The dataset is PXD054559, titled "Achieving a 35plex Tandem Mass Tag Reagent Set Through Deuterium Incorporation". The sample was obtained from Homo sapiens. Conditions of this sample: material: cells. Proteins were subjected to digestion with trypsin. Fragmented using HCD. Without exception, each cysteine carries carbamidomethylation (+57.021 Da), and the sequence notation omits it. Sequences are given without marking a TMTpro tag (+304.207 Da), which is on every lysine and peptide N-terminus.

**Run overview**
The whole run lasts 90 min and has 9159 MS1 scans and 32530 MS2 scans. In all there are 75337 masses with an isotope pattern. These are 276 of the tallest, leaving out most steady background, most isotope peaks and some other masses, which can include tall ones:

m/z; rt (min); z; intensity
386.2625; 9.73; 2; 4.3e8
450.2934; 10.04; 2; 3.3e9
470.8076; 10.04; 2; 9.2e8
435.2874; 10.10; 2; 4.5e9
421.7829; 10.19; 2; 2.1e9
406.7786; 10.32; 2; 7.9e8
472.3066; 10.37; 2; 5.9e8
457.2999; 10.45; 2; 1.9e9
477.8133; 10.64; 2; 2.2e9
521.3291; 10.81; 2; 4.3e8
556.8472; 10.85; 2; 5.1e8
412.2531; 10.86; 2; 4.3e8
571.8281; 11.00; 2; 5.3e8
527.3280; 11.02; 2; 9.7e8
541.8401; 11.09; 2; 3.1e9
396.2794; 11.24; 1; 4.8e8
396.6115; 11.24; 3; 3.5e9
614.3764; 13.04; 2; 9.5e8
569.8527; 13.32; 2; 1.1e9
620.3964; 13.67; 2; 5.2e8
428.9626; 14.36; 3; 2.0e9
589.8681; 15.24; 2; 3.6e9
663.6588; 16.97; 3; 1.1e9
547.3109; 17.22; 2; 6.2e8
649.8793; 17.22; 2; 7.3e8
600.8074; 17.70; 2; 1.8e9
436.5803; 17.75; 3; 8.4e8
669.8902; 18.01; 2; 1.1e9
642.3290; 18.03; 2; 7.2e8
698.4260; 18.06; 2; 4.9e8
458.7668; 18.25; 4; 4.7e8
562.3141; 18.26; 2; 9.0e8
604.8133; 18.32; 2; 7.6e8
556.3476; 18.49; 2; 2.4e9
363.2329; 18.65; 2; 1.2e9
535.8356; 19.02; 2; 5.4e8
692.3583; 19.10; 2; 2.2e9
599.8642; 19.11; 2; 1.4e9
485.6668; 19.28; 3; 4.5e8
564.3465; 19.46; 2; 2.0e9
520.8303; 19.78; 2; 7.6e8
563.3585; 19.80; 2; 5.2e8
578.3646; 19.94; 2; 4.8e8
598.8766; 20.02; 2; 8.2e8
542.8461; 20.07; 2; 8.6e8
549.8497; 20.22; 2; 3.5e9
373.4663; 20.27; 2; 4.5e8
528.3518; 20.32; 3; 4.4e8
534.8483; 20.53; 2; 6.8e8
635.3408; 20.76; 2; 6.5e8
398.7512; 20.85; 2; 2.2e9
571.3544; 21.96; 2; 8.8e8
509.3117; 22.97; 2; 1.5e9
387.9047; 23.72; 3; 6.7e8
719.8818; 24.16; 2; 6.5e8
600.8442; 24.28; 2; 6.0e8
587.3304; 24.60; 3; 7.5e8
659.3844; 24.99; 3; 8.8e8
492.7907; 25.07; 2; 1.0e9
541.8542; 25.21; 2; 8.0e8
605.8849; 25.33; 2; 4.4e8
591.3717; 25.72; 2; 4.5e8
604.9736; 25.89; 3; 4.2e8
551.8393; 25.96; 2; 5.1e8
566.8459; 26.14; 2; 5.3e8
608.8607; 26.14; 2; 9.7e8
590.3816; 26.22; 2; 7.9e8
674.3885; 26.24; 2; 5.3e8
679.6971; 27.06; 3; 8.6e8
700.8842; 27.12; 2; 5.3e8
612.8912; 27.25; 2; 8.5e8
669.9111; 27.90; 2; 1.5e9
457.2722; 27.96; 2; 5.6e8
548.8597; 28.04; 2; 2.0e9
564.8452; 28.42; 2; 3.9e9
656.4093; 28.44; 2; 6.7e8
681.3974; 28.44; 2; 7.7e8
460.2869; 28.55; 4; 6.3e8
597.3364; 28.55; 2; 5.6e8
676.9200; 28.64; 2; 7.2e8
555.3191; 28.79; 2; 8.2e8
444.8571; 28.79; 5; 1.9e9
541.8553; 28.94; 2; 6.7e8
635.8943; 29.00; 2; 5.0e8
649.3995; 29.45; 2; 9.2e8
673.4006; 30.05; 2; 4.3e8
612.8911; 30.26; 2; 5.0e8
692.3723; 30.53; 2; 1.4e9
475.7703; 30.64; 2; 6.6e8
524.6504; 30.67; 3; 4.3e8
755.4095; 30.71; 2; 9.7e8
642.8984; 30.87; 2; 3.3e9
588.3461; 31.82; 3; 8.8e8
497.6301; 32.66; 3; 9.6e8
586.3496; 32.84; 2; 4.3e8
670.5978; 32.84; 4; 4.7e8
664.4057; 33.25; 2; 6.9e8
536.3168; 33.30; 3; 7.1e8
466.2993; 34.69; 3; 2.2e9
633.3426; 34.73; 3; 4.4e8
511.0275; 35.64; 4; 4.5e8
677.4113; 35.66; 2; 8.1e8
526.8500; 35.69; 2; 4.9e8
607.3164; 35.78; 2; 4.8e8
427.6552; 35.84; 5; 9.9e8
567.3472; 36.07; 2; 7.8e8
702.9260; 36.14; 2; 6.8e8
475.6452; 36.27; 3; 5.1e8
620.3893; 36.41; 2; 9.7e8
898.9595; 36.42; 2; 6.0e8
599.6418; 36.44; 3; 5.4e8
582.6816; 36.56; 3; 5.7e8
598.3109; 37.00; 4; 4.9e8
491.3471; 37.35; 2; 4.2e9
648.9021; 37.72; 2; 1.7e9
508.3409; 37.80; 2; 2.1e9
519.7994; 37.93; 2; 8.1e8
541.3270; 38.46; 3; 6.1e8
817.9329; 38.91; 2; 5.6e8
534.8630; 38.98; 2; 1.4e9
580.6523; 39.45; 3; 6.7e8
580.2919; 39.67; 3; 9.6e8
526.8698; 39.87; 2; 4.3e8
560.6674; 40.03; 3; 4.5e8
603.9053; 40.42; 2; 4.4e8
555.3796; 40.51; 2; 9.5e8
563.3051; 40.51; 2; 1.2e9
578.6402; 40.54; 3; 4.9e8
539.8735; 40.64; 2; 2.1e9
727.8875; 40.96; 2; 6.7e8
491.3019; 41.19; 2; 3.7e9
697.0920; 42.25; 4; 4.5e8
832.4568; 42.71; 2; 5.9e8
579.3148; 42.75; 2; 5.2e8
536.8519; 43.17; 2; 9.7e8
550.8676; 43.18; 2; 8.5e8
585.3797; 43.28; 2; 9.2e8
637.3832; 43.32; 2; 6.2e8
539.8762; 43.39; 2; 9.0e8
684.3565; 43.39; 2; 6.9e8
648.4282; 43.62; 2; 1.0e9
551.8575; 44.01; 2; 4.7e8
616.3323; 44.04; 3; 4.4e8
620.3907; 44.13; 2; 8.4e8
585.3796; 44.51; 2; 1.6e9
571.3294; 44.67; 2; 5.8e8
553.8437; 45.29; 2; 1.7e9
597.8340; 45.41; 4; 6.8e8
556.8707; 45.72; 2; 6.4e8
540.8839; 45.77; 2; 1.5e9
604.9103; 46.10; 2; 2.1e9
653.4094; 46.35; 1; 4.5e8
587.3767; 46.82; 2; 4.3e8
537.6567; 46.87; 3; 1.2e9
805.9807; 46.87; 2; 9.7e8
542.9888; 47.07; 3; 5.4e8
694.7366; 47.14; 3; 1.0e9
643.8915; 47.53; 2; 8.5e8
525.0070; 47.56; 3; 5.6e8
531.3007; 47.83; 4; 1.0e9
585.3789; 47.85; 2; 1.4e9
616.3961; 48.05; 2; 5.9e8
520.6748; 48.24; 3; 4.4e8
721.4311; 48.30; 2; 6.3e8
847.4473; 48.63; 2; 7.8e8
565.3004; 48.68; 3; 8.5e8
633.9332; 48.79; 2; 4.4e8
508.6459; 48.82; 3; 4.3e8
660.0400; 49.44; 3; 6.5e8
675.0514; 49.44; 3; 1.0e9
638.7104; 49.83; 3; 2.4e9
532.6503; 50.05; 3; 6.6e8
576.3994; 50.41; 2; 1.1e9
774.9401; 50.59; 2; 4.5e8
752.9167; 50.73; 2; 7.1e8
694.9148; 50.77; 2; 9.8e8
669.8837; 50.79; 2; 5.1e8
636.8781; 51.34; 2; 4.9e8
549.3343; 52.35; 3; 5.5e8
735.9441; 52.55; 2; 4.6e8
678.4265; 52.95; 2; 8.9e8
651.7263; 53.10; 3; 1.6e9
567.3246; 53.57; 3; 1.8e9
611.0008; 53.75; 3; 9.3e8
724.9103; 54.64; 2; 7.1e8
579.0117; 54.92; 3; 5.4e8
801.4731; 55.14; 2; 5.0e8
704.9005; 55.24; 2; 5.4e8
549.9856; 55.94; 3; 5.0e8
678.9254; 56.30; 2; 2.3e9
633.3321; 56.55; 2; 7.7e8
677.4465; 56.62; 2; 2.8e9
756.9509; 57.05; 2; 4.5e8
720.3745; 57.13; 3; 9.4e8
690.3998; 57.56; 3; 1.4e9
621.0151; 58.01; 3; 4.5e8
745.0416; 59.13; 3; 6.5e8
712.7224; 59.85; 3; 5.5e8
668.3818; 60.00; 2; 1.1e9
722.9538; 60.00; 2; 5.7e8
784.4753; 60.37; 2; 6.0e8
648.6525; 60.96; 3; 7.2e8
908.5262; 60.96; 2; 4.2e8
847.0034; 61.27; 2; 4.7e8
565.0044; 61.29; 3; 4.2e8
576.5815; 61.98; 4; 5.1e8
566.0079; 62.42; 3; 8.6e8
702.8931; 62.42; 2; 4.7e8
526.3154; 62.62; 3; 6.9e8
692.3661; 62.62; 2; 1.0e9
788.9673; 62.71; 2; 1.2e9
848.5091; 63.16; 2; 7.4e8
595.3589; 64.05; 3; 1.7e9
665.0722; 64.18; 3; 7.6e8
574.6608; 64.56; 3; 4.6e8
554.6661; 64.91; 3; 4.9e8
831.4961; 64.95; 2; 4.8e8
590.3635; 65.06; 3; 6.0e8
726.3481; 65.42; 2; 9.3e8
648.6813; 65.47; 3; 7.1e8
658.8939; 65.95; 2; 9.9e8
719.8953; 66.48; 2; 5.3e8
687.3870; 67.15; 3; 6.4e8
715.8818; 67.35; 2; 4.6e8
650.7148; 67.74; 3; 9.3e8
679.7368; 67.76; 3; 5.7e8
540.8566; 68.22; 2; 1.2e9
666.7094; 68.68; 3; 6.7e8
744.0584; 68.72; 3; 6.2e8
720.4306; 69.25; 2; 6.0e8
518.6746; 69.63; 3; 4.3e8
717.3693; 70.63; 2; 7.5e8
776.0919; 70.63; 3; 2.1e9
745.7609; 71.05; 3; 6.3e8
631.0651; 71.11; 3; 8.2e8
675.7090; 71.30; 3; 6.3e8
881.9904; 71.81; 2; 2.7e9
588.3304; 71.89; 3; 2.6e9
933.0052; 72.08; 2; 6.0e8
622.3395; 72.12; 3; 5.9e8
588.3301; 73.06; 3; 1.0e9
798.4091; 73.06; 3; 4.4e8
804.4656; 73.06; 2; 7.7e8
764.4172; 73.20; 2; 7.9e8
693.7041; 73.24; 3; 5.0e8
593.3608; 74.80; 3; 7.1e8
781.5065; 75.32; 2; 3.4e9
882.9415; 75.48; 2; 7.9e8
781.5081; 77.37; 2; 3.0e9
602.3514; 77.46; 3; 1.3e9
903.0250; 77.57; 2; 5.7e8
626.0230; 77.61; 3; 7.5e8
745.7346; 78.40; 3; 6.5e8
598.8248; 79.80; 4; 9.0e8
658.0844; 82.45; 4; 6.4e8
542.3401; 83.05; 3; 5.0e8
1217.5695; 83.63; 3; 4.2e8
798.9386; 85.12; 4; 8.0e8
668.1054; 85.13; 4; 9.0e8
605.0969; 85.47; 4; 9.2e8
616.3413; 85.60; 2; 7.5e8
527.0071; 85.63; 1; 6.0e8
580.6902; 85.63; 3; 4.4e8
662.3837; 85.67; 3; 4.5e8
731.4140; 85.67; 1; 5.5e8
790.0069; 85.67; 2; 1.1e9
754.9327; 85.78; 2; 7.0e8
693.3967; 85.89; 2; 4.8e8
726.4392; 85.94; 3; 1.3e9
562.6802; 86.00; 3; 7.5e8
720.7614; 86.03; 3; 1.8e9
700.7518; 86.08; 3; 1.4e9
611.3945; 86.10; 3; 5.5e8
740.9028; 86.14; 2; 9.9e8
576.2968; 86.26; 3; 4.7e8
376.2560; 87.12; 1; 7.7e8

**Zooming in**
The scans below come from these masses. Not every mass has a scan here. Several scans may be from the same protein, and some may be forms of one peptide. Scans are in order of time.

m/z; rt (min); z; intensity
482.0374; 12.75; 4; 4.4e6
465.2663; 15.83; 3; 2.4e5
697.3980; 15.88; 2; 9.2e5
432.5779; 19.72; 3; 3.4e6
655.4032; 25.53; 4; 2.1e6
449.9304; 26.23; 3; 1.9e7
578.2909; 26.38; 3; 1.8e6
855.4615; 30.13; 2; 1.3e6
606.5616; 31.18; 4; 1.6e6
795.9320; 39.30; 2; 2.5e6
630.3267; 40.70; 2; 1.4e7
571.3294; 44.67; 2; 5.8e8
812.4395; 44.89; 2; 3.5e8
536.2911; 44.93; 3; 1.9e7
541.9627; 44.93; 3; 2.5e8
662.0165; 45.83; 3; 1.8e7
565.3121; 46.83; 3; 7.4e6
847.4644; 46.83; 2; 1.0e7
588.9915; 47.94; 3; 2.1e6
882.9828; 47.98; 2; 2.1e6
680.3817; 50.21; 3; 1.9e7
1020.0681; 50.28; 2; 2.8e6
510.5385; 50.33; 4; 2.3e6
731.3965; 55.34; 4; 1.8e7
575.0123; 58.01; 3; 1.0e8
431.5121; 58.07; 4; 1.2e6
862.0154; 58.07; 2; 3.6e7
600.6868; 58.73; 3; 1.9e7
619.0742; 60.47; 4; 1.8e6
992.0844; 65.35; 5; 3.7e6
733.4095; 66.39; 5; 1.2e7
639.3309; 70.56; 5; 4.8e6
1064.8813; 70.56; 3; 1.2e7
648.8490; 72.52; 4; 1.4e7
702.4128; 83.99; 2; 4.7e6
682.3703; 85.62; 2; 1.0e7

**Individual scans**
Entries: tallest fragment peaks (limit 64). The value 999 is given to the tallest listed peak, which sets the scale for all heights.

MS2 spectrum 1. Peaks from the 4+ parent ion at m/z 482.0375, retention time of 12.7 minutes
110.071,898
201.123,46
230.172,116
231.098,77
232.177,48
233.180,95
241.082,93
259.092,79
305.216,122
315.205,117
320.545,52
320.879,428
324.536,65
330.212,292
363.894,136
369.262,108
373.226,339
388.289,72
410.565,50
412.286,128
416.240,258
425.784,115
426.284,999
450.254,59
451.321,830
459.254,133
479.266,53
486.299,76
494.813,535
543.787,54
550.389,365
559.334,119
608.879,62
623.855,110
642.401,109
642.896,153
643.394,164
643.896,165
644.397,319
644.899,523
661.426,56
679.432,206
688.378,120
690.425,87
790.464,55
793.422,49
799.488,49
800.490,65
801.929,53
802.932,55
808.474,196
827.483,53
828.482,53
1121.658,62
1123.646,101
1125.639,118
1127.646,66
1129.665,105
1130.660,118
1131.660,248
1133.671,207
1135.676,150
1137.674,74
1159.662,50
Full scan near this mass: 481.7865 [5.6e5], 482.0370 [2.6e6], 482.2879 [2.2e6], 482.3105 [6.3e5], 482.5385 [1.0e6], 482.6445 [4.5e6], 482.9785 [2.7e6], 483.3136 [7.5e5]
Peak labels: 451.321 y1, 550.389 y2, 679.432 y3, 808.474 y4, 369.262 b1²⁺, 426.284 b2²⁺, 494.813 b3²⁺, 330.212 b3³⁺, 559.334 b4²⁺, 373.226 b4³⁺, 623.855 b5²⁺, 416.240 b5³⁺, 688.378 b6²⁺, 459.254 b6³⁺, 661.426 y3-H2O, 790.464 y4-H2O, 486.299 b3-NH3²⁺, 231.098 EE-CO internal, 241.082 EE-H2O internal, 259.092 EE internal, 110.071 Imm-H, 305.216 cleaved tag
ID: KNHEEEVK
Match confidence: 99%
From: Keratin, type I cytoskeletal 18 (KRT18, P05783) (or a close relative)

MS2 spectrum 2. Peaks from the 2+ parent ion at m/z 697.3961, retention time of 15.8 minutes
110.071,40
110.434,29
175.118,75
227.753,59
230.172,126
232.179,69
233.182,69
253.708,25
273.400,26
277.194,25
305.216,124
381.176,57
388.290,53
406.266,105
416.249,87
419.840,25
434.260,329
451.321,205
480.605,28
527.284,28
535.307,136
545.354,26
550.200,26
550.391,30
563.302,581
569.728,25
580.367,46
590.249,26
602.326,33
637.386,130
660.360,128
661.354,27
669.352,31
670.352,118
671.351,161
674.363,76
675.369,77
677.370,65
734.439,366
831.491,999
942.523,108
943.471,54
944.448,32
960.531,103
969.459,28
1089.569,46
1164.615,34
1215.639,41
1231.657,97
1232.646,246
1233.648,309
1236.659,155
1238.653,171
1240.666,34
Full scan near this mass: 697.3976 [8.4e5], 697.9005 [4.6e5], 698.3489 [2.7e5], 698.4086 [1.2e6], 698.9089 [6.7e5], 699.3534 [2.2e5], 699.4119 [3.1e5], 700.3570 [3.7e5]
Peak labels: 451.321 y1, 580.367 y2, 637.386 y3, 734.439 y4, 831.491 y5, 416.249 y5²⁺, 960.531 y6, 434.260 b1, 563.302 b2, 660.360 b3, 943.471 b6, 942.523 y6-H2O, 406.266 a1, 535.307 a2, 381.176 EPPG internal, 305.216 cleaved tag
ID: EEPPGEK
Match confidence: 99%
From: Mitochondrial inner membrane m-AAA protease component AFG3L2 (AFG3L2, Q9Y4W6)

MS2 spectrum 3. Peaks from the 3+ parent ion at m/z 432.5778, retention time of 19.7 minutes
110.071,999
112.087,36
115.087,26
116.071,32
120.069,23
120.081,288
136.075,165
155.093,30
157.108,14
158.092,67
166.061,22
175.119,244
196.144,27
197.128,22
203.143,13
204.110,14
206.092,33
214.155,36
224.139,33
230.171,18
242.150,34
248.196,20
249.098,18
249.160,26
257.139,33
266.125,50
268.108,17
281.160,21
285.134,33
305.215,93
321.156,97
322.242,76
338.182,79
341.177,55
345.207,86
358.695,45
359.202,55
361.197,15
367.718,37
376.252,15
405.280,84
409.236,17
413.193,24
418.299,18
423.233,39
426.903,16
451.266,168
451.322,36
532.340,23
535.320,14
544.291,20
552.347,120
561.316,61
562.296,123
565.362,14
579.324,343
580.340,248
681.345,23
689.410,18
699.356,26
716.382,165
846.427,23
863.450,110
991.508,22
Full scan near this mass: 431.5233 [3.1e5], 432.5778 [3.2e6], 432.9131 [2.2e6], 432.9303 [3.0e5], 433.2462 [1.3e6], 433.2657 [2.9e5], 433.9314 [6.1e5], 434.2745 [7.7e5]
Peak labels: 175.119 y1, 338.182 y2, 451.266 y3, 579.324 y4, 716.382 y5, 358.695 y5²⁺, 863.450 y6, 580.340 b2, 359.202 b3²⁺, 423.233 b4²⁺, 157.108 y1-H2O, 158.092 y1-NH3, 321.156 y2-NH3, 561.316 y4-H2O, 562.296 y4-NH3, 699.356 y5-NH3, 846.427 y6-NH3, 405.280 a1, 552.347 a2, 689.410 a3, 426.903 parent-NH3³⁺, 214.155 QL-CO internal, 242.150 QL internal, 257.139 FH-CO internal, 266.125 HQ internal, 285.134 FH internal, 413.193 FHQ internal, 110.071 Imm-H, 112.087 Imm-R-NH3, 120.081 Imm-F, 136.075 Imm-Y, 305.215 cleaved tag
ID: QFHQLYR
Match confidence: 99%
From: Intraflagellar transport protein 27 homolog (IFT27, Q9BW83)

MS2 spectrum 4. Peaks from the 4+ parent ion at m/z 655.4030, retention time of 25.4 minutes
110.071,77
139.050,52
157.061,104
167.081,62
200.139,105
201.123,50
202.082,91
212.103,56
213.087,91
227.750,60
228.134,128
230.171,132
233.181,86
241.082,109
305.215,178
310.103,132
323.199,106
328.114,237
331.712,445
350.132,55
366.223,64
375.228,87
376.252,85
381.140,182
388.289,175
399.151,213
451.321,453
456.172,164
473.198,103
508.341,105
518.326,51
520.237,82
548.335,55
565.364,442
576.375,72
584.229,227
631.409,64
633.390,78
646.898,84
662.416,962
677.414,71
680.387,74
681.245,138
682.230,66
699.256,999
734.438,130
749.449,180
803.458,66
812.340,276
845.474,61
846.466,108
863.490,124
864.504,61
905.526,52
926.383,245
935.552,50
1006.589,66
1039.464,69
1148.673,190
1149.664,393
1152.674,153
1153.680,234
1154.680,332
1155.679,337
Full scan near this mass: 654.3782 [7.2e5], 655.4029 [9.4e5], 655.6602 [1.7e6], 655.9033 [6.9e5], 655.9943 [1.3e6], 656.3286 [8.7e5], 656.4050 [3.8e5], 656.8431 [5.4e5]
Peak labels: no ion series assigned
ID: unknown

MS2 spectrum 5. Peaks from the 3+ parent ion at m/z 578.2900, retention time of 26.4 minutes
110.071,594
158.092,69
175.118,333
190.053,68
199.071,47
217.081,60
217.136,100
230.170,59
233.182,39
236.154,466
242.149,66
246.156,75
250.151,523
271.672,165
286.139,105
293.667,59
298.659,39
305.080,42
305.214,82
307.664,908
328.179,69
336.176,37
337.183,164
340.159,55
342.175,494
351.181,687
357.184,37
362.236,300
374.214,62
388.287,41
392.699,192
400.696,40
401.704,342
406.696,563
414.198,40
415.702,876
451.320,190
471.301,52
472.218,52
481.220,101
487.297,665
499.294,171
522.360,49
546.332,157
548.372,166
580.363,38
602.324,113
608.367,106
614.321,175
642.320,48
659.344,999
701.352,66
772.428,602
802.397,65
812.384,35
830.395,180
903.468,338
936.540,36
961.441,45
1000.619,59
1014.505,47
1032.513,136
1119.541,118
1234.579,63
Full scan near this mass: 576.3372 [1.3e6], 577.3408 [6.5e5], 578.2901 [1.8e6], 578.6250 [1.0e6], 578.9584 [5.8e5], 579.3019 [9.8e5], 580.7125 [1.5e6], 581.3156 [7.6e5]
Peak labels: 175.118 y1, 246.156 y2, 374.214 y3, 487.297 y4, 602.324 y5, 659.344 y6, 772.428 y7, 903.468 y8, 1032.513 y9, 1119.541 y10, 1234.579 y11, 362.236 b1, 499.294 b2, 250.151 b2²⁺, 614.321 b3, 307.664 b3²⁺, 701.352 b4, 351.181 b4²⁺, 830.395 b5, 415.702 b5²⁺, 961.441 b6, 481.220 b6²⁺, 158.092 y1-NH3, 357.184 y3-NH3, 642.320 y6-NH3, 1014.505 y9-H2O, 298.659 b3-H2O²⁺, 342.175 b4-H2O²⁺, 812.384 b5-H2O, 406.696 b5-H2O²⁺, 472.218 b6-H2O²⁺, 471.301 a2, 802.397 a5, 199.071 SE-H2O internal, 217.081 SE internal, 242.149 LQ internal, 286.139 IGD internal, 414.198 GDLQ internal, 110.071 Imm-H, 305.214 cleaved tag
ID: GHDSEMIGDLQAR
Match confidence: 99%
From: Rho-associated protein kinase 1 (ROCK1, Q13464)

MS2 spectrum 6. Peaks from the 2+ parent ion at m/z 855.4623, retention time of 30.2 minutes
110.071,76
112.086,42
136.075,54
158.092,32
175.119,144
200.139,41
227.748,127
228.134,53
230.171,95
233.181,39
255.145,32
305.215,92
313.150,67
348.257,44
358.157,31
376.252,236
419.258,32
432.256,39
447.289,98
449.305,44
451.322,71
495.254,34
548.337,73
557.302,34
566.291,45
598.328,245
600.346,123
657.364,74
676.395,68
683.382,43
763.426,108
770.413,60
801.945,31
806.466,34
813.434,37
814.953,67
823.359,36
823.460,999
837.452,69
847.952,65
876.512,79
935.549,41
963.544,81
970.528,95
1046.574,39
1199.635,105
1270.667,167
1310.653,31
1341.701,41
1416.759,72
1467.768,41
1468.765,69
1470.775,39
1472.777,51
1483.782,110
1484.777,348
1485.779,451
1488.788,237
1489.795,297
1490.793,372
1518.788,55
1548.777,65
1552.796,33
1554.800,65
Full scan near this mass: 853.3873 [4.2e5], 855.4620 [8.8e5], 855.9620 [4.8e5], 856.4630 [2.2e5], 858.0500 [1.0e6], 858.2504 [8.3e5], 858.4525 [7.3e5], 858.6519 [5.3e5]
Peak labels: 175.119 y1, 432.256 y4, 600.346 y6, 376.252 b1, 447.289 b2, 548.337 b3, 676.395 b4, 763.426 b5, 876.512 b6, 963.544 b7, 158.092 y1-NH3, 683.382 y7-CH4SO, 770.413 y8-CH4SO, 970.528 y10-CH4SO, 1199.635 y12-CH4SO, 1270.667 y13-CH4SO, 1046.574 b8-CH4SO, 1518.788 b13-NH3, 348.257 a1, 935.549 a7, 823.460 parent-CH4SO²⁺, 112.086 Imm-R-NH3, 305.215 cleaved tag
ID: AATQSLSM[Oxidation]PASLGR
Match confidence: 99%
From: Matrin-3 (MATR3, P43243)

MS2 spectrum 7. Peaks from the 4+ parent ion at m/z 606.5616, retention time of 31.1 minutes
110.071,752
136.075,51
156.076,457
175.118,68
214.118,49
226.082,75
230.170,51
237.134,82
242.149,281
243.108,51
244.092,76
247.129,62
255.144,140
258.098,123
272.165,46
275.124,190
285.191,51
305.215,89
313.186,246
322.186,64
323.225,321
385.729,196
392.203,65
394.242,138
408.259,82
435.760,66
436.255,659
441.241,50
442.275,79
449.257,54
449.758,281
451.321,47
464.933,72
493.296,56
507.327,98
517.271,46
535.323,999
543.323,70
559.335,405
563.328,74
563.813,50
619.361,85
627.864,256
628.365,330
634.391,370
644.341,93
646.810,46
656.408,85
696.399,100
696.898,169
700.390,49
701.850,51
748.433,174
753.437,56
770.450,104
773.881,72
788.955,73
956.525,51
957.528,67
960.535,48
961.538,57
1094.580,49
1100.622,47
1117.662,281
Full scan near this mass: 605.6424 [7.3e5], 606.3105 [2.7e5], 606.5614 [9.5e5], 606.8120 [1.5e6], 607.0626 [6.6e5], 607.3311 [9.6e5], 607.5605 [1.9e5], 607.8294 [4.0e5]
Peak labels: no ion series assigned
ID: none found

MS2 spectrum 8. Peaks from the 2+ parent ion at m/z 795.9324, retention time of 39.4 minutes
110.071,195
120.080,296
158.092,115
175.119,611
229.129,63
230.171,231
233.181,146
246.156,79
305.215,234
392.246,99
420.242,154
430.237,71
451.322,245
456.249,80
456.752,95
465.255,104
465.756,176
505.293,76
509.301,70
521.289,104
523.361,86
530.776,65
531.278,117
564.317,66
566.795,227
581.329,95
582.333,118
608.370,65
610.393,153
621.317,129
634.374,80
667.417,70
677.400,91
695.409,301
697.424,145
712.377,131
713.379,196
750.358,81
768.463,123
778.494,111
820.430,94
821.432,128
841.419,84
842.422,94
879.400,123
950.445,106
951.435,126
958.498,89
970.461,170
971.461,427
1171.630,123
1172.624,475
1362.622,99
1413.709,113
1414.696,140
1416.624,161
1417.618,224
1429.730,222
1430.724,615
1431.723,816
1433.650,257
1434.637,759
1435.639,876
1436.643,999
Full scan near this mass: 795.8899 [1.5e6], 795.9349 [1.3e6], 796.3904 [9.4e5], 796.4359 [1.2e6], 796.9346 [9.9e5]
Peak labels: 175.119 y1, 820.430 y8, 1171.630 y11, 420.242 b1, 521.289 b2, 634.374 b3, 465.255 b6²⁺, 530.776 b7²⁺, 158.092 y1-NH3, 456.249 b6-H2O²⁺, 392.246 a1, 110.071 Imm-H, 305.215 cleaved tag
ID: DTLHSAMAVVSR
Match confidence: 90%
From: E3 ubiquitin-protein ligase HECTD1 (HECTD1, Q9ULT8)

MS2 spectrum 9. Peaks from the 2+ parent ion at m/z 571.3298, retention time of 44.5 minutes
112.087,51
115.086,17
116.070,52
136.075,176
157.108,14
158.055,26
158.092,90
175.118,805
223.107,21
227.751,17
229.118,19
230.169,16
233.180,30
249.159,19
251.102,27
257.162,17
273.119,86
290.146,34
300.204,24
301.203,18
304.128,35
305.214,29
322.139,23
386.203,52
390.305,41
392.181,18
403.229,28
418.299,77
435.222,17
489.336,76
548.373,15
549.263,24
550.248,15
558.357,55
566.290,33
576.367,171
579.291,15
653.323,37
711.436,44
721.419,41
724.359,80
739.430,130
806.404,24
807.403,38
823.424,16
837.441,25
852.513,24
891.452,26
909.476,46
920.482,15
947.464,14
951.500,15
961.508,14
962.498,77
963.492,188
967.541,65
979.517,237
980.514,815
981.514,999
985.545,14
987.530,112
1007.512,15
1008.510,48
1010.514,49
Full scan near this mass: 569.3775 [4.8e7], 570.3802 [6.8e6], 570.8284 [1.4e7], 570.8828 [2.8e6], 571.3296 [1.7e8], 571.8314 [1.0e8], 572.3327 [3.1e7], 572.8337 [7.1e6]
Peak labels: 175.118 y1, 290.146 y2, 403.229 y3, 566.290 y4, 653.323 y5, 724.359 y6, 418.299 b1, 489.336 b2, 576.367 b3, 739.430 b4, 852.513 b5, 967.541 b6, 157.108 y1-H2O, 158.092 y1-NH3, 273.119 y2-NH3, 386.203 y3-NH3, 549.263 y4-NH3, 558.357 b3-H2O, 721.419 b4-H2O, 390.305 a1, 548.373 a3, 711.436 a4, 304.128 ASY-H2O internal, 322.139 ASY internal, 392.181 YLD internal, 435.222 ASYL internal, 112.087 Imm-R-NH3, 136.075 Imm-Y, 305.214 cleaved tag
ID: LASYLDR
Match confidence: 99%
From: Keratin, type I cytoskeletal 18 (KRT18, P05783) (or a close relative)

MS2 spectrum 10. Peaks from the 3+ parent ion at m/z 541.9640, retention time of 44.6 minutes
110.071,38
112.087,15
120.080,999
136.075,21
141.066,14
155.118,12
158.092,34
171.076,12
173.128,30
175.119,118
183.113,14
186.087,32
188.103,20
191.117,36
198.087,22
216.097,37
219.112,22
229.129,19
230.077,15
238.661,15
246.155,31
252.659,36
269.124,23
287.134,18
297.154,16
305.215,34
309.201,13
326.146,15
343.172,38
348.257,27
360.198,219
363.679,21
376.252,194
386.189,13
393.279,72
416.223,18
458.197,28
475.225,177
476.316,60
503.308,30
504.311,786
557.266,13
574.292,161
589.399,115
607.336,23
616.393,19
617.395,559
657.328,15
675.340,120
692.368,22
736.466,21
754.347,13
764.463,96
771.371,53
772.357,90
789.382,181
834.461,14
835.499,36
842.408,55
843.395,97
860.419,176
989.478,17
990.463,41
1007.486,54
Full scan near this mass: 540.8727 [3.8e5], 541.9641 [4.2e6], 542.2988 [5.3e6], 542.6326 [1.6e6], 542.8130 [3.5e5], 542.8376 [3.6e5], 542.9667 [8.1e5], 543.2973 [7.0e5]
Peak labels: 175.119 y1, 246.155 y2, 360.198 y3, 475.225 y4, 574.292 y5, 675.340 y6, 789.382 y7, 860.419 y8, 1007.486 y9, 376.252 b1, 504.311 b2, 617.395 b3, 764.463 b4, 835.499 b5, 158.092 y1-NH3, 229.129 y2-NH3, 343.172 y3-NH3, 458.197 y4-NH3, 557.266 y5-NH3, 657.328 y6-H2O, 771.371 y7-H2O, 772.357 y7-NH3, 386.189 y7-H2O²⁺, 842.408 y8-H2O, 843.395 y8-NH3, 989.478 y9-H2O, 990.463 y9-NH3, 348.257 a1, 476.316 a2, 589.399 a3, 736.466 a4, 186.087 AN internal, 188.103 NT-CO internal, 191.117 FA-CO internal, 198.087 NT-H2O internal, 216.097 NT internal, 219.112 FA internal, 230.077 DN internal, 269.124 ANT-H2O internal, 287.134 ANT internal, 112.087 Imm-R-NH3, 120.080 Imm-F, 305.215 cleaved tag
ID: AQIFANTVDNAR
Match confidence: 99%
From: Keratin, type I cytoskeletal 18 (KRT18, P05783) (or a close relative)

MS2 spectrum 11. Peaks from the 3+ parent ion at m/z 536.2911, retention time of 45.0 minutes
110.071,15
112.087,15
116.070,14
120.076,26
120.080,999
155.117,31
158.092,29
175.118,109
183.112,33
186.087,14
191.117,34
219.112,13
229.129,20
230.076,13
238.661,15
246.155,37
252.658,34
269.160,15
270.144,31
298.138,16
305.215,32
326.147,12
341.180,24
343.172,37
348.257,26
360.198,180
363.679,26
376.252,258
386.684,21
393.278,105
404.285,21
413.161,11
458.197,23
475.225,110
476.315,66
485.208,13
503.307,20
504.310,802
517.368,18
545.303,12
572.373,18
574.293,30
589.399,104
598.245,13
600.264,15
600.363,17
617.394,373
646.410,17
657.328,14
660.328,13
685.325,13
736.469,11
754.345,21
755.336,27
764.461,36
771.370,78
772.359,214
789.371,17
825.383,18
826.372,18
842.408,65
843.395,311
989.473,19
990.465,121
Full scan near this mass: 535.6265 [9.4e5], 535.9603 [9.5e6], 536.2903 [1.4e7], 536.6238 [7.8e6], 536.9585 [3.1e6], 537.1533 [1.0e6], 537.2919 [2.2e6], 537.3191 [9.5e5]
Compared with scan 10, this peptide measures about 17.02 Da lighter. The peaks in common include that scan's b2, b3, b4, y1, y2, y3, y4 and y5. Shifted by that mass: scan 10's y7 to 772.359, y8 to 843.395, y9 to 990.465.
Peak labels: 175.118 y1, 246.155 y2, 360.198 y3, 475.225 y4, 574.293 y5, 772.359 y7, 386.684 y7²⁺, 843.395 y8, 990.465 y9, 376.252 b1, 504.310 b2, 617.394 b3, 764.461 b4, 158.092 y1-NH3, 229.129 y2-NH3, 343.172 y3-NH3, 458.197 y4-NH3, 657.328 y6-H2O, 754.345 y7-H2O, 755.336 y7-NH3, 825.383 y8-H2O, 826.372 y8-NH3, 600.363 b3-NH3, 348.257 a1, 476.315 a2, 589.399 a3, 736.469 a4, 186.087 NA internal, 191.117 FA-CO internal, 219.112 FA internal, 230.076 DN internal, 298.138 N[Ammonia-loss]TV internal, 112.087 Imm-R-NH3, 120.080 Imm-F, 305.215 cleaved tag
ID: AQIFAN[Ammonia-loss]TVDNAR
Match confidence: 75%
From: Keratin, type I cytoskeletal 18 (KRT18, P05783) (or a close relative), if the peptide is right

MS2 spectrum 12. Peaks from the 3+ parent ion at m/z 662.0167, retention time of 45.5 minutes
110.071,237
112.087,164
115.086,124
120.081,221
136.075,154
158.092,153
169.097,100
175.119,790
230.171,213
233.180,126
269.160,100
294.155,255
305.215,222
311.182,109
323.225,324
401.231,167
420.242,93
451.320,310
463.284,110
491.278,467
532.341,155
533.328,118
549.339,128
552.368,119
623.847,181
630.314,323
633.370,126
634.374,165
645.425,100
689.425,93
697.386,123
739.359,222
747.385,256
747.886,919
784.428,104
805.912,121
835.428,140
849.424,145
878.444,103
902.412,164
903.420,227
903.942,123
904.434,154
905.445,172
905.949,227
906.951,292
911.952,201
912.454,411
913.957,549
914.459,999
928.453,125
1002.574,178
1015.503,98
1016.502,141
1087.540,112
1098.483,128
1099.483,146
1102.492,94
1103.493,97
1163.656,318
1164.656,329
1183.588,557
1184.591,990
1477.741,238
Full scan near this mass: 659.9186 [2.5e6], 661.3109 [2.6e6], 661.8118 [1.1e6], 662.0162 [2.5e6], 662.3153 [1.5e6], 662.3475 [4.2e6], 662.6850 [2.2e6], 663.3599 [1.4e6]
Peak labels: 175.119 y1, 739.359 y6, 902.412 y7, 1015.503 y8, 1183.588 y10, 747.385 y13²⁺, 491.278 b2, 401.231 b5²⁺, 158.092 y1-NH3, 784.428 b5-NH3, 463.284 a2, 311.182 PGR internal, 112.087 Imm-R-NH3, 120.081 Imm-F, 136.075 Imm-Y, 305.215 cleaved tag
ID: GEPGRPALYFCGSIR
Match confidence: 90%
From: 5-hydroxymethyl-dUMP N-hydrolase (DNPH1, O43598)

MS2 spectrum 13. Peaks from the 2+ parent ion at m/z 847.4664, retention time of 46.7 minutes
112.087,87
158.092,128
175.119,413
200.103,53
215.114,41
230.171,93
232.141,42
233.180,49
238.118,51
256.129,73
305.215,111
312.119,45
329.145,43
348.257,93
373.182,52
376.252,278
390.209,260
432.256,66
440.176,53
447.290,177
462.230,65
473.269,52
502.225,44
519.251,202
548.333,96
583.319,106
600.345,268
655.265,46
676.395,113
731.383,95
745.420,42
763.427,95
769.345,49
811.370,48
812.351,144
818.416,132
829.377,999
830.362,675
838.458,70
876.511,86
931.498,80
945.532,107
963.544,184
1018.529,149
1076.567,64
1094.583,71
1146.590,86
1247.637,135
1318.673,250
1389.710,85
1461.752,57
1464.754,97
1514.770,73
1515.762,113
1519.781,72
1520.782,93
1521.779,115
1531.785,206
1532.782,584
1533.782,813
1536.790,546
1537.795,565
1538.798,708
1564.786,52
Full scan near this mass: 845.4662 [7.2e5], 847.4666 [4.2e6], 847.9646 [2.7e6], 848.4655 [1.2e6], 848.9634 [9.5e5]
Against scan 6, the neutral mass is about 15.99 Da lighter. Shared peaks include scan 6's b3, b4, b5, b6, b7, y1, y4 and y6.
Peak labels: 175.119 y1, 232.141 y2, 432.256 y4, 600.345 y6, 731.383 y7, 818.416 y8, 931.498 y9, 1018.529 y10, 1146.590 y11, 1247.637 y12, 1318.673 y13, 376.252 b1, 447.290 b2, 548.333 b3, 676.395 b4, 763.427 b5, 876.511 b6, 963.544 b7, 1094.583 b8, 158.092 y1-NH3, 215.114 y2-NH3, 583.319 y6-NH3, 745.420 b5-H2O, 945.532 b7-H2O, 1076.567 b8-H2O, 348.257 a1, 838.458 parent-H2O²⁺, 238.118 PAS-H2O internal, 256.129 PAS internal, 112.087 Imm-R-NH3, 305.215 cleaved tag
ID: AATQSLSMPASLGR
Match confidence: 99%
From: Matrin-3 (MATR3, P43243)

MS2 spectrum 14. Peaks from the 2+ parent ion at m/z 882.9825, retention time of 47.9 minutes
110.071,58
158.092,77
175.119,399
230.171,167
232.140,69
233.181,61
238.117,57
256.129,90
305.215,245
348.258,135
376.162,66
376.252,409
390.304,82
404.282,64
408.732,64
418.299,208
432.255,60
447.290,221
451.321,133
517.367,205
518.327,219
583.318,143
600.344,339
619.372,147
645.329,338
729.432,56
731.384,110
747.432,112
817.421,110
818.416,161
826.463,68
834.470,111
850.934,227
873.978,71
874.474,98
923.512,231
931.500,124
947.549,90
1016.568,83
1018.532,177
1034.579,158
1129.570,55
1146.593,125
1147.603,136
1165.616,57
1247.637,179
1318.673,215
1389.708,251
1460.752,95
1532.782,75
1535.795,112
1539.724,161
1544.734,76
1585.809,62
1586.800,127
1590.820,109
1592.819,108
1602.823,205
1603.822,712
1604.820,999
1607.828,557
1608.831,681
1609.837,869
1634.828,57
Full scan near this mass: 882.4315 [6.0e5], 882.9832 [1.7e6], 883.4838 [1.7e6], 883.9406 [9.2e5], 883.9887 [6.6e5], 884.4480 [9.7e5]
Against scan 13, this peptide measures about 71.03 Da heavier. The peaks in common include that scan's y6, y7, y8, y9, y10, y11, y12 and y13. Moved by the same mass: that scan's b3 to 619.372 (b4 here), b4 to 747.432 (b5 here), b6 to 947.549 (b7 here), b7 to 1034.579 (b8 here), b8 to 1165.616 (b9 here).
Peak labels: 175.119 y1, 232.140 y2, 432.255 y4, 600.344 y6, 731.384 y7, 818.416 y8, 931.500 y9, 1018.532 y10, 1146.593 y11, 1247.637 y12, 1318.673 y13, 1389.708 y14, 376.252 b1, 447.290 b2, 518.327 b3, 619.372 b4, 747.432 b5, 947.549 b7, 1034.579 b8, 1165.616 b9, 158.092 y1-NH3, 583.318 y6-NH3, 1129.570 y11-NH3, 1016.568 b8-H2O, 1147.603 b9-H2O, 348.258 a1, 873.978 parent-H2O²⁺, 874.474 parent-NH3²⁺, 238.117 PAS-H2O internal, 256.129 PAS internal, 305.215 cleaved tag
ID: AAATQSLSMPASLGR
Match confidence: 99%
From: Matrin-3 (MATR3, P43243)

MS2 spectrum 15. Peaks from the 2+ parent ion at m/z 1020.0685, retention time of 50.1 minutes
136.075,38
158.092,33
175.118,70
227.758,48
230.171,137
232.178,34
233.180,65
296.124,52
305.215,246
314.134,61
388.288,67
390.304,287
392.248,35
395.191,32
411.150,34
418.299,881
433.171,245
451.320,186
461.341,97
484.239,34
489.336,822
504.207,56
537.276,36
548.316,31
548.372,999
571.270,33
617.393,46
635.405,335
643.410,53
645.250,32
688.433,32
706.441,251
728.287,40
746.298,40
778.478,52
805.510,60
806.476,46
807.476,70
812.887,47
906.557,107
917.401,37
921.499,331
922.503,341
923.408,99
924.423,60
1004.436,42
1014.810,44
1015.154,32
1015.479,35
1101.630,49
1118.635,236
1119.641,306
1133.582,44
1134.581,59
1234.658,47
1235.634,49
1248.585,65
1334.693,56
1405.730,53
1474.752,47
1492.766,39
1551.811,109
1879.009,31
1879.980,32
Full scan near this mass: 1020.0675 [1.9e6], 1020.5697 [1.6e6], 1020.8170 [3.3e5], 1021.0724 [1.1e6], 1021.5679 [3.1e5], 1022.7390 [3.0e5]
Peak labels: 451.320 y1, 548.372 y2, 635.405 y3, 706.441 y4, 805.510 y5, 906.557 y6, 1118.635 y8, 418.299 b1, 489.336 b2, 643.410 b4, 806.476 b5, 921.499 b6, 1133.582 b8, 617.393 y3-H2O, 688.433 y4-H2O, 390.304 a1, 461.341 a2, 778.478 a5, 296.124 PDT-H2O internal, 314.134 PDT internal, 433.171 PGYD internal, 484.239 PDTVA internal, 571.270 PDTVAS internal, 645.250 PGYDPD internal, 136.075 Imm-Y, 305.215 cleaved tag, 922.503 b6 13C, 1119.641 y8 13C, 1134.581 b8 13C
ID: LAPGYDPDTVASPK
Match confidence: 99%
From: E3 ubiquitin-protein ligase HECTD1 (HECTD1, Q9ULT8)

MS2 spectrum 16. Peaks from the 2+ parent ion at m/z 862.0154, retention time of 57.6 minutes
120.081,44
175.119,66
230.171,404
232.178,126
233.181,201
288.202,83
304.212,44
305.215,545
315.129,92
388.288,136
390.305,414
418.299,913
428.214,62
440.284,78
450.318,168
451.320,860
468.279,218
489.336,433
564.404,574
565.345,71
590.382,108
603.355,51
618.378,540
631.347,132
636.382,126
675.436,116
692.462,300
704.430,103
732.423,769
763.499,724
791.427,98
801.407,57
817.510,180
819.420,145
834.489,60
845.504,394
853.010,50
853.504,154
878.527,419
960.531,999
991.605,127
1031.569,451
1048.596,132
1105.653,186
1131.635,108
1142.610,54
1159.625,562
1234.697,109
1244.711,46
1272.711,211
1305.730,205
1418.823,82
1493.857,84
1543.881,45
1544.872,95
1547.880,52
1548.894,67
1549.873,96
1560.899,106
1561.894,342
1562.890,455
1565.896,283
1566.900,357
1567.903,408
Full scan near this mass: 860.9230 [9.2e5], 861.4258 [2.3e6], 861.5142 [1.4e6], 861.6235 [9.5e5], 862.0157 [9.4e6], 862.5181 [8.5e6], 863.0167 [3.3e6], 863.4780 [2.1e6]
Peak labels: 451.320 y1, 564.404 y2, 692.462 y3, 763.499 y4, 878.527 y5, 991.605 y6, 1105.653 y7, 1234.697 y8, 1305.730 y9, 418.299 b1, 489.336 b2, 618.378 b3, 732.423 b4, 845.504 b5, 960.531 b6, 1031.569 b7, 1159.625 b8, 1272.711 b9, 675.436 y3-NH3, 1142.610 b8-NH3, 390.305 a1, 590.382 a3, 704.430 a4, 817.510 a5, 1131.635 a8, 1244.711 a9, 853.010 parent-H2O²⁺, 853.504 parent-NH3²⁺, 315.129 AEN internal, 428.214 AENI internal, 305.215 cleaved tag
ID: LAENIDAQLK
Match confidence: 99%
From: Nuclear pore glycoprotein p62 (NUP62, P37198)

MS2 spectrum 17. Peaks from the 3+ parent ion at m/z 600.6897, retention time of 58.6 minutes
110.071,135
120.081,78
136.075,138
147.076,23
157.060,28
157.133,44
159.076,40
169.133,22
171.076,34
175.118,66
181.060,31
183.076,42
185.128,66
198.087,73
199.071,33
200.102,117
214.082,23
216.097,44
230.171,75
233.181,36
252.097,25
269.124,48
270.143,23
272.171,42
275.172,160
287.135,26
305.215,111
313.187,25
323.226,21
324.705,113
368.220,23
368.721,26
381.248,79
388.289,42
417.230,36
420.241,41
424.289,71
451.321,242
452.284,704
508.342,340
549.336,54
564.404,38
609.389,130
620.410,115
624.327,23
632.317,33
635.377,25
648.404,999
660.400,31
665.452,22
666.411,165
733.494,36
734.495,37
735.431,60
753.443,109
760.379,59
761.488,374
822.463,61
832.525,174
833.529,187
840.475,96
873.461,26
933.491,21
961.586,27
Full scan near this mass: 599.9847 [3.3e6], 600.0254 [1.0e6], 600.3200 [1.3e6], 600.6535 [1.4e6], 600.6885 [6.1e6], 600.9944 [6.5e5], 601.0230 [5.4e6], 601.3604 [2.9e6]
Peak labels: 451.321 y1, 508.342 y2, 609.389 y3, 666.411 y4, 753.443 y5, 840.475 y6, 452.284 b1, 549.336 b2, 648.404 b3, 761.488 b4, 832.525 b5, 324.705 y4-H2O²⁺, 735.431 y5-H2O, 368.220 y5-H2O²⁺, 822.463 y6-H2O, 424.289 a1, 620.410 a3, 733.494 a4, 157.133 LA-CO internal, 159.076 GT internal, 185.128 LA internal, 198.087 QS-H2O internal, 200.102 AQ internal, 216.097 QS internal, 269.124 AQS-H2O internal, 287.135 AQS internal, 313.187 LAQ internal, 381.248 PVLA internal, 120.081 Imm-F, 305.215 cleaved tag, 833.529 b5 13C
ID: FPVLAQSSGTGK
Match confidence: 99%
From: mRNA-decapping enzyme 1B (DCP1B, Q8IZD4)

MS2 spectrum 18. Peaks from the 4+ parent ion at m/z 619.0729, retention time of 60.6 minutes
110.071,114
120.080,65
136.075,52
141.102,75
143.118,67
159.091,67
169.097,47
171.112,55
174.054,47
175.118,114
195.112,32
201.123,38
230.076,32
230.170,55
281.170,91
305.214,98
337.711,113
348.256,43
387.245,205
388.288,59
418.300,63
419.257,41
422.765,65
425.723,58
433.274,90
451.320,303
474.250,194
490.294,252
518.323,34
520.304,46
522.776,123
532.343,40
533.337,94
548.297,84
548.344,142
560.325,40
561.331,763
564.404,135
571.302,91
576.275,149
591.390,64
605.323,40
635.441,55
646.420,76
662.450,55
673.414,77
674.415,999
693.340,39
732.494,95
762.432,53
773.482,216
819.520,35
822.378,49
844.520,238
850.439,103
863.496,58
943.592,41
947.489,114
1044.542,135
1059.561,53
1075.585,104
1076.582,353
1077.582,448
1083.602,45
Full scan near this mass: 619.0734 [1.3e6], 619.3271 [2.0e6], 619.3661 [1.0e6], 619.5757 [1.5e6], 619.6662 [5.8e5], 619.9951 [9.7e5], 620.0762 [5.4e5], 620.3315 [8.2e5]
Peak labels: no ion series assigned
ID: no peptide assigned

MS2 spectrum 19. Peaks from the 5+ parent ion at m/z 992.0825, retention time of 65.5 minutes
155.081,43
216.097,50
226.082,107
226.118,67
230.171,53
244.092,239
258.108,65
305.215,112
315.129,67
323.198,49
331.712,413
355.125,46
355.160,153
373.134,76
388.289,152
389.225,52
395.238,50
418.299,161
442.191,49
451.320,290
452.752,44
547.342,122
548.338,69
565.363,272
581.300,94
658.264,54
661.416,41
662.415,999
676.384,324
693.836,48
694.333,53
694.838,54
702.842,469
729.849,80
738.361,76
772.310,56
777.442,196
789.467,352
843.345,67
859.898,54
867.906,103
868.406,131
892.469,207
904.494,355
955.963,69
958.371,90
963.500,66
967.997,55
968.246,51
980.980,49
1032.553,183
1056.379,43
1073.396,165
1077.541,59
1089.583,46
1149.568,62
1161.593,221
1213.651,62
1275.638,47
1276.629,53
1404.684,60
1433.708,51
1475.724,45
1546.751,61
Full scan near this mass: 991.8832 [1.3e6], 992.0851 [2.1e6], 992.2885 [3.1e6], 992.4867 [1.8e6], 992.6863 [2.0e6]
Peak labels: 451.320 y1, 565.363 y2, 662.415 y3, 331.712 y3²⁺, 777.442 y4, 389.225 y4²⁺, 892.469 y5, 963.500 y6, 1077.541 y7, 867.906 y14²⁺, 418.299 b1, 547.342 b2, 676.384 b3, 789.467 b4, 904.494 b5, 1032.553 b6, 1161.593 b7, 1275.638 b8, 1404.684 b9, 1475.724 b10, 1546.751 b11, 548.338 y2-NH3, 323.198 y3-NH3²⁺, 155.081 PG internal, 216.097 NT internal, 226.118 PGA internal, 244.092 DQ internal, 258.108 QE internal, 315.129 NEA internal, 355.125 DQE-H2O internal, 355.160 EPGA internal, 373.134 DQE internal, 442.191 NTEP internal, 305.215 cleaved tag, 868.406 y14²⁺ 13C
ID: IEELDQENEAALEN[Deamidated]GIKNEENTEPGAESSENADDPNK
Match confidence: 65%
Next best: IEELDQENEAALENGIKNEEN[Deamidated]TEPGAESSENADDPNK (10%); IEELDQENEAALENGIKN[Deamidated]EENTEPGAESSENADDPNK (10%); IEELDQENEAALENGIKNEENTEPGAESSENADDPNK isolated at M+1 (5%)
From: Matrin-3 (MATR3, P43243)

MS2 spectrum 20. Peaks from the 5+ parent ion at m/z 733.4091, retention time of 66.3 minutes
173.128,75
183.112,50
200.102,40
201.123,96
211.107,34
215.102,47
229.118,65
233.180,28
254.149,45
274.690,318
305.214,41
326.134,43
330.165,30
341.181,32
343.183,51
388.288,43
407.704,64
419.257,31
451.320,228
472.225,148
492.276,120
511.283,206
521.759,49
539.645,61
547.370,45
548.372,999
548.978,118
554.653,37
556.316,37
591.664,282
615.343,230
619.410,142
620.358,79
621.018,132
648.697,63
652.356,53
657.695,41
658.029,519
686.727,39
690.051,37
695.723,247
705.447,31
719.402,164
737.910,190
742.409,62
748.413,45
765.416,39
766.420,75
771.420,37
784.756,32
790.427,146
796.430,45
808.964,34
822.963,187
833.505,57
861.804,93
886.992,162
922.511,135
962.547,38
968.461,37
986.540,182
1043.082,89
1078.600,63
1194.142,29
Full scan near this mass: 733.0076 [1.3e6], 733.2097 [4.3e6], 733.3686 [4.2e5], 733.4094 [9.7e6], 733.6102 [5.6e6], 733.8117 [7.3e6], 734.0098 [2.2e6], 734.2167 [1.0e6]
Peak labels: 451.320 y1, 548.372 y2, 274.690 y2²⁺, 619.410 y3, 833.505 y5, 962.547 y6, 419.257 b1, 556.316 b2, 343.183 b3²⁺, 407.704 b4²⁺, 472.225 b5²⁺, 521.759 b6²⁺, 737.910 b7²⁺, 492.276 b7³⁺, 766.420 b8²⁺, 511.283 b8³⁺, 822.963 b9²⁺, 548.978 b9³⁺, 886.992 b10²⁺, 591.664 b10³⁺, 922.511 b11²⁺, 615.343 b11³⁺, 986.540 b12²⁺, 658.029 b12³⁺, 1043.082 b13²⁺, 695.723 b13³⁺, 1078.600 b14²⁺, 719.402 b14³⁺, 748.413 b15³⁺, 1194.142 b17²⁺, 796.430 b17³⁺, 173.128 TV-CO internal, 183.112 TV-H2O internal, 200.102 QA internal, 201.123 TV internal, 211.107 EV-H2O internal, 215.102 VD internal, 229.118 EV internal, 330.165 TVE internal, 305.214 cleaved tag
ID: NHEEEVKGLQAQIASSGLTVEVDAPK isolated at M+1
Match confidence: 99%
From: Keratin, type I cytoskeletal 18 (KRT18, P05783) (or a close relative)

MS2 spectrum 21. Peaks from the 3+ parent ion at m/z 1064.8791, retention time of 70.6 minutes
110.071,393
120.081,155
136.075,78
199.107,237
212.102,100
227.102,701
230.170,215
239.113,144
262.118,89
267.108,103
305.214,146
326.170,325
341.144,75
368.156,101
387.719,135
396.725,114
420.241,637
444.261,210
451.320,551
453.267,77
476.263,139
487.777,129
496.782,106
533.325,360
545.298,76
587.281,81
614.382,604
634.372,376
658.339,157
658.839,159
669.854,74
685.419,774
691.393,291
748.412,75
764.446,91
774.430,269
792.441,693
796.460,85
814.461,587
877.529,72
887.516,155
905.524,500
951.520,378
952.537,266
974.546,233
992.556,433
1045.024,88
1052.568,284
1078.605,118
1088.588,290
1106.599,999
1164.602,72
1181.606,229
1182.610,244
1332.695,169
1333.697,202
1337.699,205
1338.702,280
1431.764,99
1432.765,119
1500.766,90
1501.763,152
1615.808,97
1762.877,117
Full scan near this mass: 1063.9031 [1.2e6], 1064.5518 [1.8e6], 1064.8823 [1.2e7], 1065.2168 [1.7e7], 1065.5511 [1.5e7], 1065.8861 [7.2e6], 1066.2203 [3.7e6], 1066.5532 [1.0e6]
Peak labels: 451.320 y1, 614.382 y2, 685.419 y3, 814.461 y4, 951.520 y5, 476.263 y5²⁺, 1052.568 y6, 1181.606 y7, 1337.699 y9, 1500.766 y10, 420.241 b1, 533.325 b2, 634.372 b3, 691.393 b4, 792.441 b5, 905.524 b6, 992.556 b7, 1106.599 b8, 1332.695 b10, 1431.764 b11, 774.430 b5-H2O, 887.516 b6-H2O, 974.546 b7-H2O, 1088.588 b8-H2O, 764.446 a5, 877.529 a6, 1078.605 a8, 199.107 PE-CO internal, 212.102 NP internal, 227.102 PE internal, 239.113 TH internal, 262.118 FN internal, 267.108 HE internal, 326.170 PEV internal, 341.144 NPE internal, 368.156 ETH internal, 587.281 PEVFN internal, 110.071 Imm-H, 120.081 Imm-F, 136.075 Imm-Y, 305.214 cleaved tag, 1182.610 y7 13C, 1333.697 b10 13C, 1338.702 y9 13C, 1432.765 b11 13C, 1501.763 y10 13C
ID: DITGTLSNPEVFNYGVETHEAYK
Match confidence: 99%
From: Ribosyldihydronicotinamide dehydrogenase [quinone] (NQO2, P16083)

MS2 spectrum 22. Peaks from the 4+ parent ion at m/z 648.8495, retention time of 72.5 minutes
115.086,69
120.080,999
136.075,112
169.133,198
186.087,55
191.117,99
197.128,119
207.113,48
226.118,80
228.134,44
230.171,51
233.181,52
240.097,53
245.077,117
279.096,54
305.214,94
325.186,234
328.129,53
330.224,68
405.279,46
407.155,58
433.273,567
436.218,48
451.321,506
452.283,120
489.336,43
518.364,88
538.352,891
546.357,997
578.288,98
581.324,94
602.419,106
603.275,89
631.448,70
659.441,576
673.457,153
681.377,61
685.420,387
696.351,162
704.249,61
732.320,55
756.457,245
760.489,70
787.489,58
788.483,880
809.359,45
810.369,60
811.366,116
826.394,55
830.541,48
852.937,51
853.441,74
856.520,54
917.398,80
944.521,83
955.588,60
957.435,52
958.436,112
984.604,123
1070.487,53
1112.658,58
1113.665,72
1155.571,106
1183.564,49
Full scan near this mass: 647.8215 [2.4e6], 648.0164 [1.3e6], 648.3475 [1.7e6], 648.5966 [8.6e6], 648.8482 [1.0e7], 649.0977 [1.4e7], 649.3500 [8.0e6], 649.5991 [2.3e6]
Peak labels: 451.321 y1, 538.352 y2, 685.420 y3, 756.457 y4, 944.521 y6, 433.273 b1, 546.357 b2, 659.441 b3, 788.483 b4, 984.604 b6, 1112.658 b7, 405.279 a1, 518.364 a2, 631.448 a3, 760.489 a4, 169.133 PV-CO internal, 186.087 QG internal, 197.128 PV internal, 228.134 VQ internal, 245.077 DE internal, 279.096 YD internal, 325.186 PVQ internal, 407.155 QYD internal, 603.275 PVQYD internal, 732.320 PVQYDE internal, 120.080 Imm-F, 136.075 Imm-Y, 305.214 cleaved tag, 1113.665 b7 13C
ID: QLIEPVQYDEQGMAFSK isolated at M+1
Match confidence: 99%
From: Small ribosomal subunit protein uS9m (MRPS9, P82933)

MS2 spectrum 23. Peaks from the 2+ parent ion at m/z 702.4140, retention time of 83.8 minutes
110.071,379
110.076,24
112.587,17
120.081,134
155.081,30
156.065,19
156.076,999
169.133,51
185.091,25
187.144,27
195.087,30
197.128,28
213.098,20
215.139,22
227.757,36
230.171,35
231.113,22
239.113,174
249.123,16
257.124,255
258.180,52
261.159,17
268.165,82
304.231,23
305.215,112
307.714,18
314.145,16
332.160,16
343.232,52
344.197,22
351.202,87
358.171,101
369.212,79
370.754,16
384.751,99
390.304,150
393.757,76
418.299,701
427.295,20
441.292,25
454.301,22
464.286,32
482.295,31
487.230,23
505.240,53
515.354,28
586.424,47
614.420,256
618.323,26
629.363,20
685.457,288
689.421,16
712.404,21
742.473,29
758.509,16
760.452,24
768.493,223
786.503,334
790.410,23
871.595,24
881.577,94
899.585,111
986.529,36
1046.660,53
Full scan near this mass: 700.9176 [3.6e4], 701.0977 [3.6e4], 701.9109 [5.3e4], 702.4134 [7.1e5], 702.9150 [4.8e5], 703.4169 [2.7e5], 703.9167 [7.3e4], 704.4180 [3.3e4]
Peak labels: 156.076 y1, 257.124 y2, 358.171 y3, 505.240 y4, 618.323 y5, 790.410 y7, 986.529 y9, 418.299 b1, 515.354 b2, 614.420 b3, 685.457 b4, 786.503 b5, 899.585 b6, 1046.660 b7, 239.113 y2-H2O, 487.230 y4-H2O, 768.493 b5-H2O, 881.577 b6-H2O, 390.304 a1, 586.424 a3, 758.509 a5, 871.595 a6, 169.133 PV-CO internal, 187.144 TI-CO internal, 197.128 PV internal, 215.139 TI internal, 231.113 FT-H2O internal, 249.123 FT internal, 261.159 IF internal, 268.165 PVA internal, 369.212 PVAT internal, 482.295 PVATI internal, 629.363 PVATIF internal, 110.071 Imm-H, 120.081 Imm-F, 305.215 cleaved tag
ID: LPVATIFTTH
Match confidence: 99%
From: Glycogen [starch] synthase, muscle (GYS1, P13807)

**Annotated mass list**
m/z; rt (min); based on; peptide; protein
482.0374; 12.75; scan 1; KNHEEEVK; KRT18 (or a close relative)
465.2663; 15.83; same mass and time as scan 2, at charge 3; EEPPGEK; AFG3L2
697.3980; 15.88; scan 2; EEPPGEK; AFG3L2
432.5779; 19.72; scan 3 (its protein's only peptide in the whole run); QFHQLYR; IFT27 (rests on one peptide)
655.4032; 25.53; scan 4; unlabelled; -
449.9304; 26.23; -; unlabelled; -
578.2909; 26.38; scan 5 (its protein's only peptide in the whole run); GHDSEMIGDLQAR; ROCK1 (rests on one peptide)
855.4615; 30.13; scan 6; AATQSLSM[Oxidation]PASLGR; MATR3
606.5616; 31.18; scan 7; unlabelled; -
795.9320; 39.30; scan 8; DTLHSAMAVVSR; HECTD1
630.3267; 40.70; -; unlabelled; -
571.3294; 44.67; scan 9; LASYLDR; KRT18 (or a close relative)
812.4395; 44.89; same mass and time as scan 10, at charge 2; AQIFANTVDNAR; KRT18 (or a close relative)
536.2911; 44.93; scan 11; AQIFAN[Ammonia-loss]TVDNAR (uncertain); KRT18 (or a close relative), if the peptide is right
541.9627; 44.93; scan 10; AQIFANTVDNAR; KRT18 (or a close relative)
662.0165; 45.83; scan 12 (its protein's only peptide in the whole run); GEPGRPALYFCGSIR; DNPH1 (rests on one peptide)
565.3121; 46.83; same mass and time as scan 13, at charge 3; AATQSLSMPASLGR; MATR3
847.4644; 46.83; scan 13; AATQSLSMPASLGR; MATR3
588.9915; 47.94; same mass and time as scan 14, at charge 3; AAATQSLSMPASLGR; MATR3
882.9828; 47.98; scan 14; AAATQSLSMPASLGR; MATR3
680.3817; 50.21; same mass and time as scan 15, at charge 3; LAPGYDPDTVASPK; HECTD1
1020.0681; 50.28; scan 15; LAPGYDPDTVASPK; HECTD1
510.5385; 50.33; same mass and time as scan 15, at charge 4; LAPGYDPDTVASPK; HECTD1
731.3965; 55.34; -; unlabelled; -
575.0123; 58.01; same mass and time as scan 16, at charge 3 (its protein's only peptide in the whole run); LAENIDAQLK; NUP62 (rests on one peptide)
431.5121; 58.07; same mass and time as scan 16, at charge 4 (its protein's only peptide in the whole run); LAENIDAQLK; NUP62 (rests on one peptide)
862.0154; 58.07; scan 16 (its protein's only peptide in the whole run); LAENIDAQLK; NUP62 (rests on one peptide)
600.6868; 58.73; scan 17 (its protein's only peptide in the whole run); FPVLAQSSGTGK; DCP1B (rests on one peptide)
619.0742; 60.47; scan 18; unlabelled; -
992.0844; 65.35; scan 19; IEELDQENEAALEN[Deamidated]GIKNEENTEPGAESSENADDPNK (uncertain); MATR3
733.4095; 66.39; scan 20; NHEEEVKGLQAQIASSGLTVEVDAPK isolated at M+1; KRT18 (or a close relative)
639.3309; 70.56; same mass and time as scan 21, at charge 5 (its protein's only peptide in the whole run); DITGTLSNPEVFNYGVETHEAYK; NQO2 (rests on one peptide)
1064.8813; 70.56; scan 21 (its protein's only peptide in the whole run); DITGTLSNPEVFNYGVETHEAYK; NQO2 (rests on one peptide)
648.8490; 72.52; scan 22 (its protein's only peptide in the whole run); QLIEPVQYDEQGMAFSK isolated at M+1; MRPS9 (rests on one peptide)
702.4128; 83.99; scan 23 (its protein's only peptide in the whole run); LPVATIFTTH; GYS1 (rests on one peptide)
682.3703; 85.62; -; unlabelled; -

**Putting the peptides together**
- Scans 1, 9, 10 and 20: 4 peptides of Keratin, type I cytoskeletal 18 (KRT18, P05783). These scans cover residues 91-97, 138-149 and 215-241 of its 430 residues. Scan 11 may belong here too.
- Scans 6, 13, 14 and 19: 3 peptides of Matrin-3 (MATR3, P43243). These scans cover residues 30-44 and 720-756 of its 847 residues.
- Scans 8 and 15: 2 peptides of E3 ubiquitin-protein ligase HECTD1 (HECTD1, Q9ULT8). These scans cover residues 161-172 and 1334-1347 of its 2610 residues.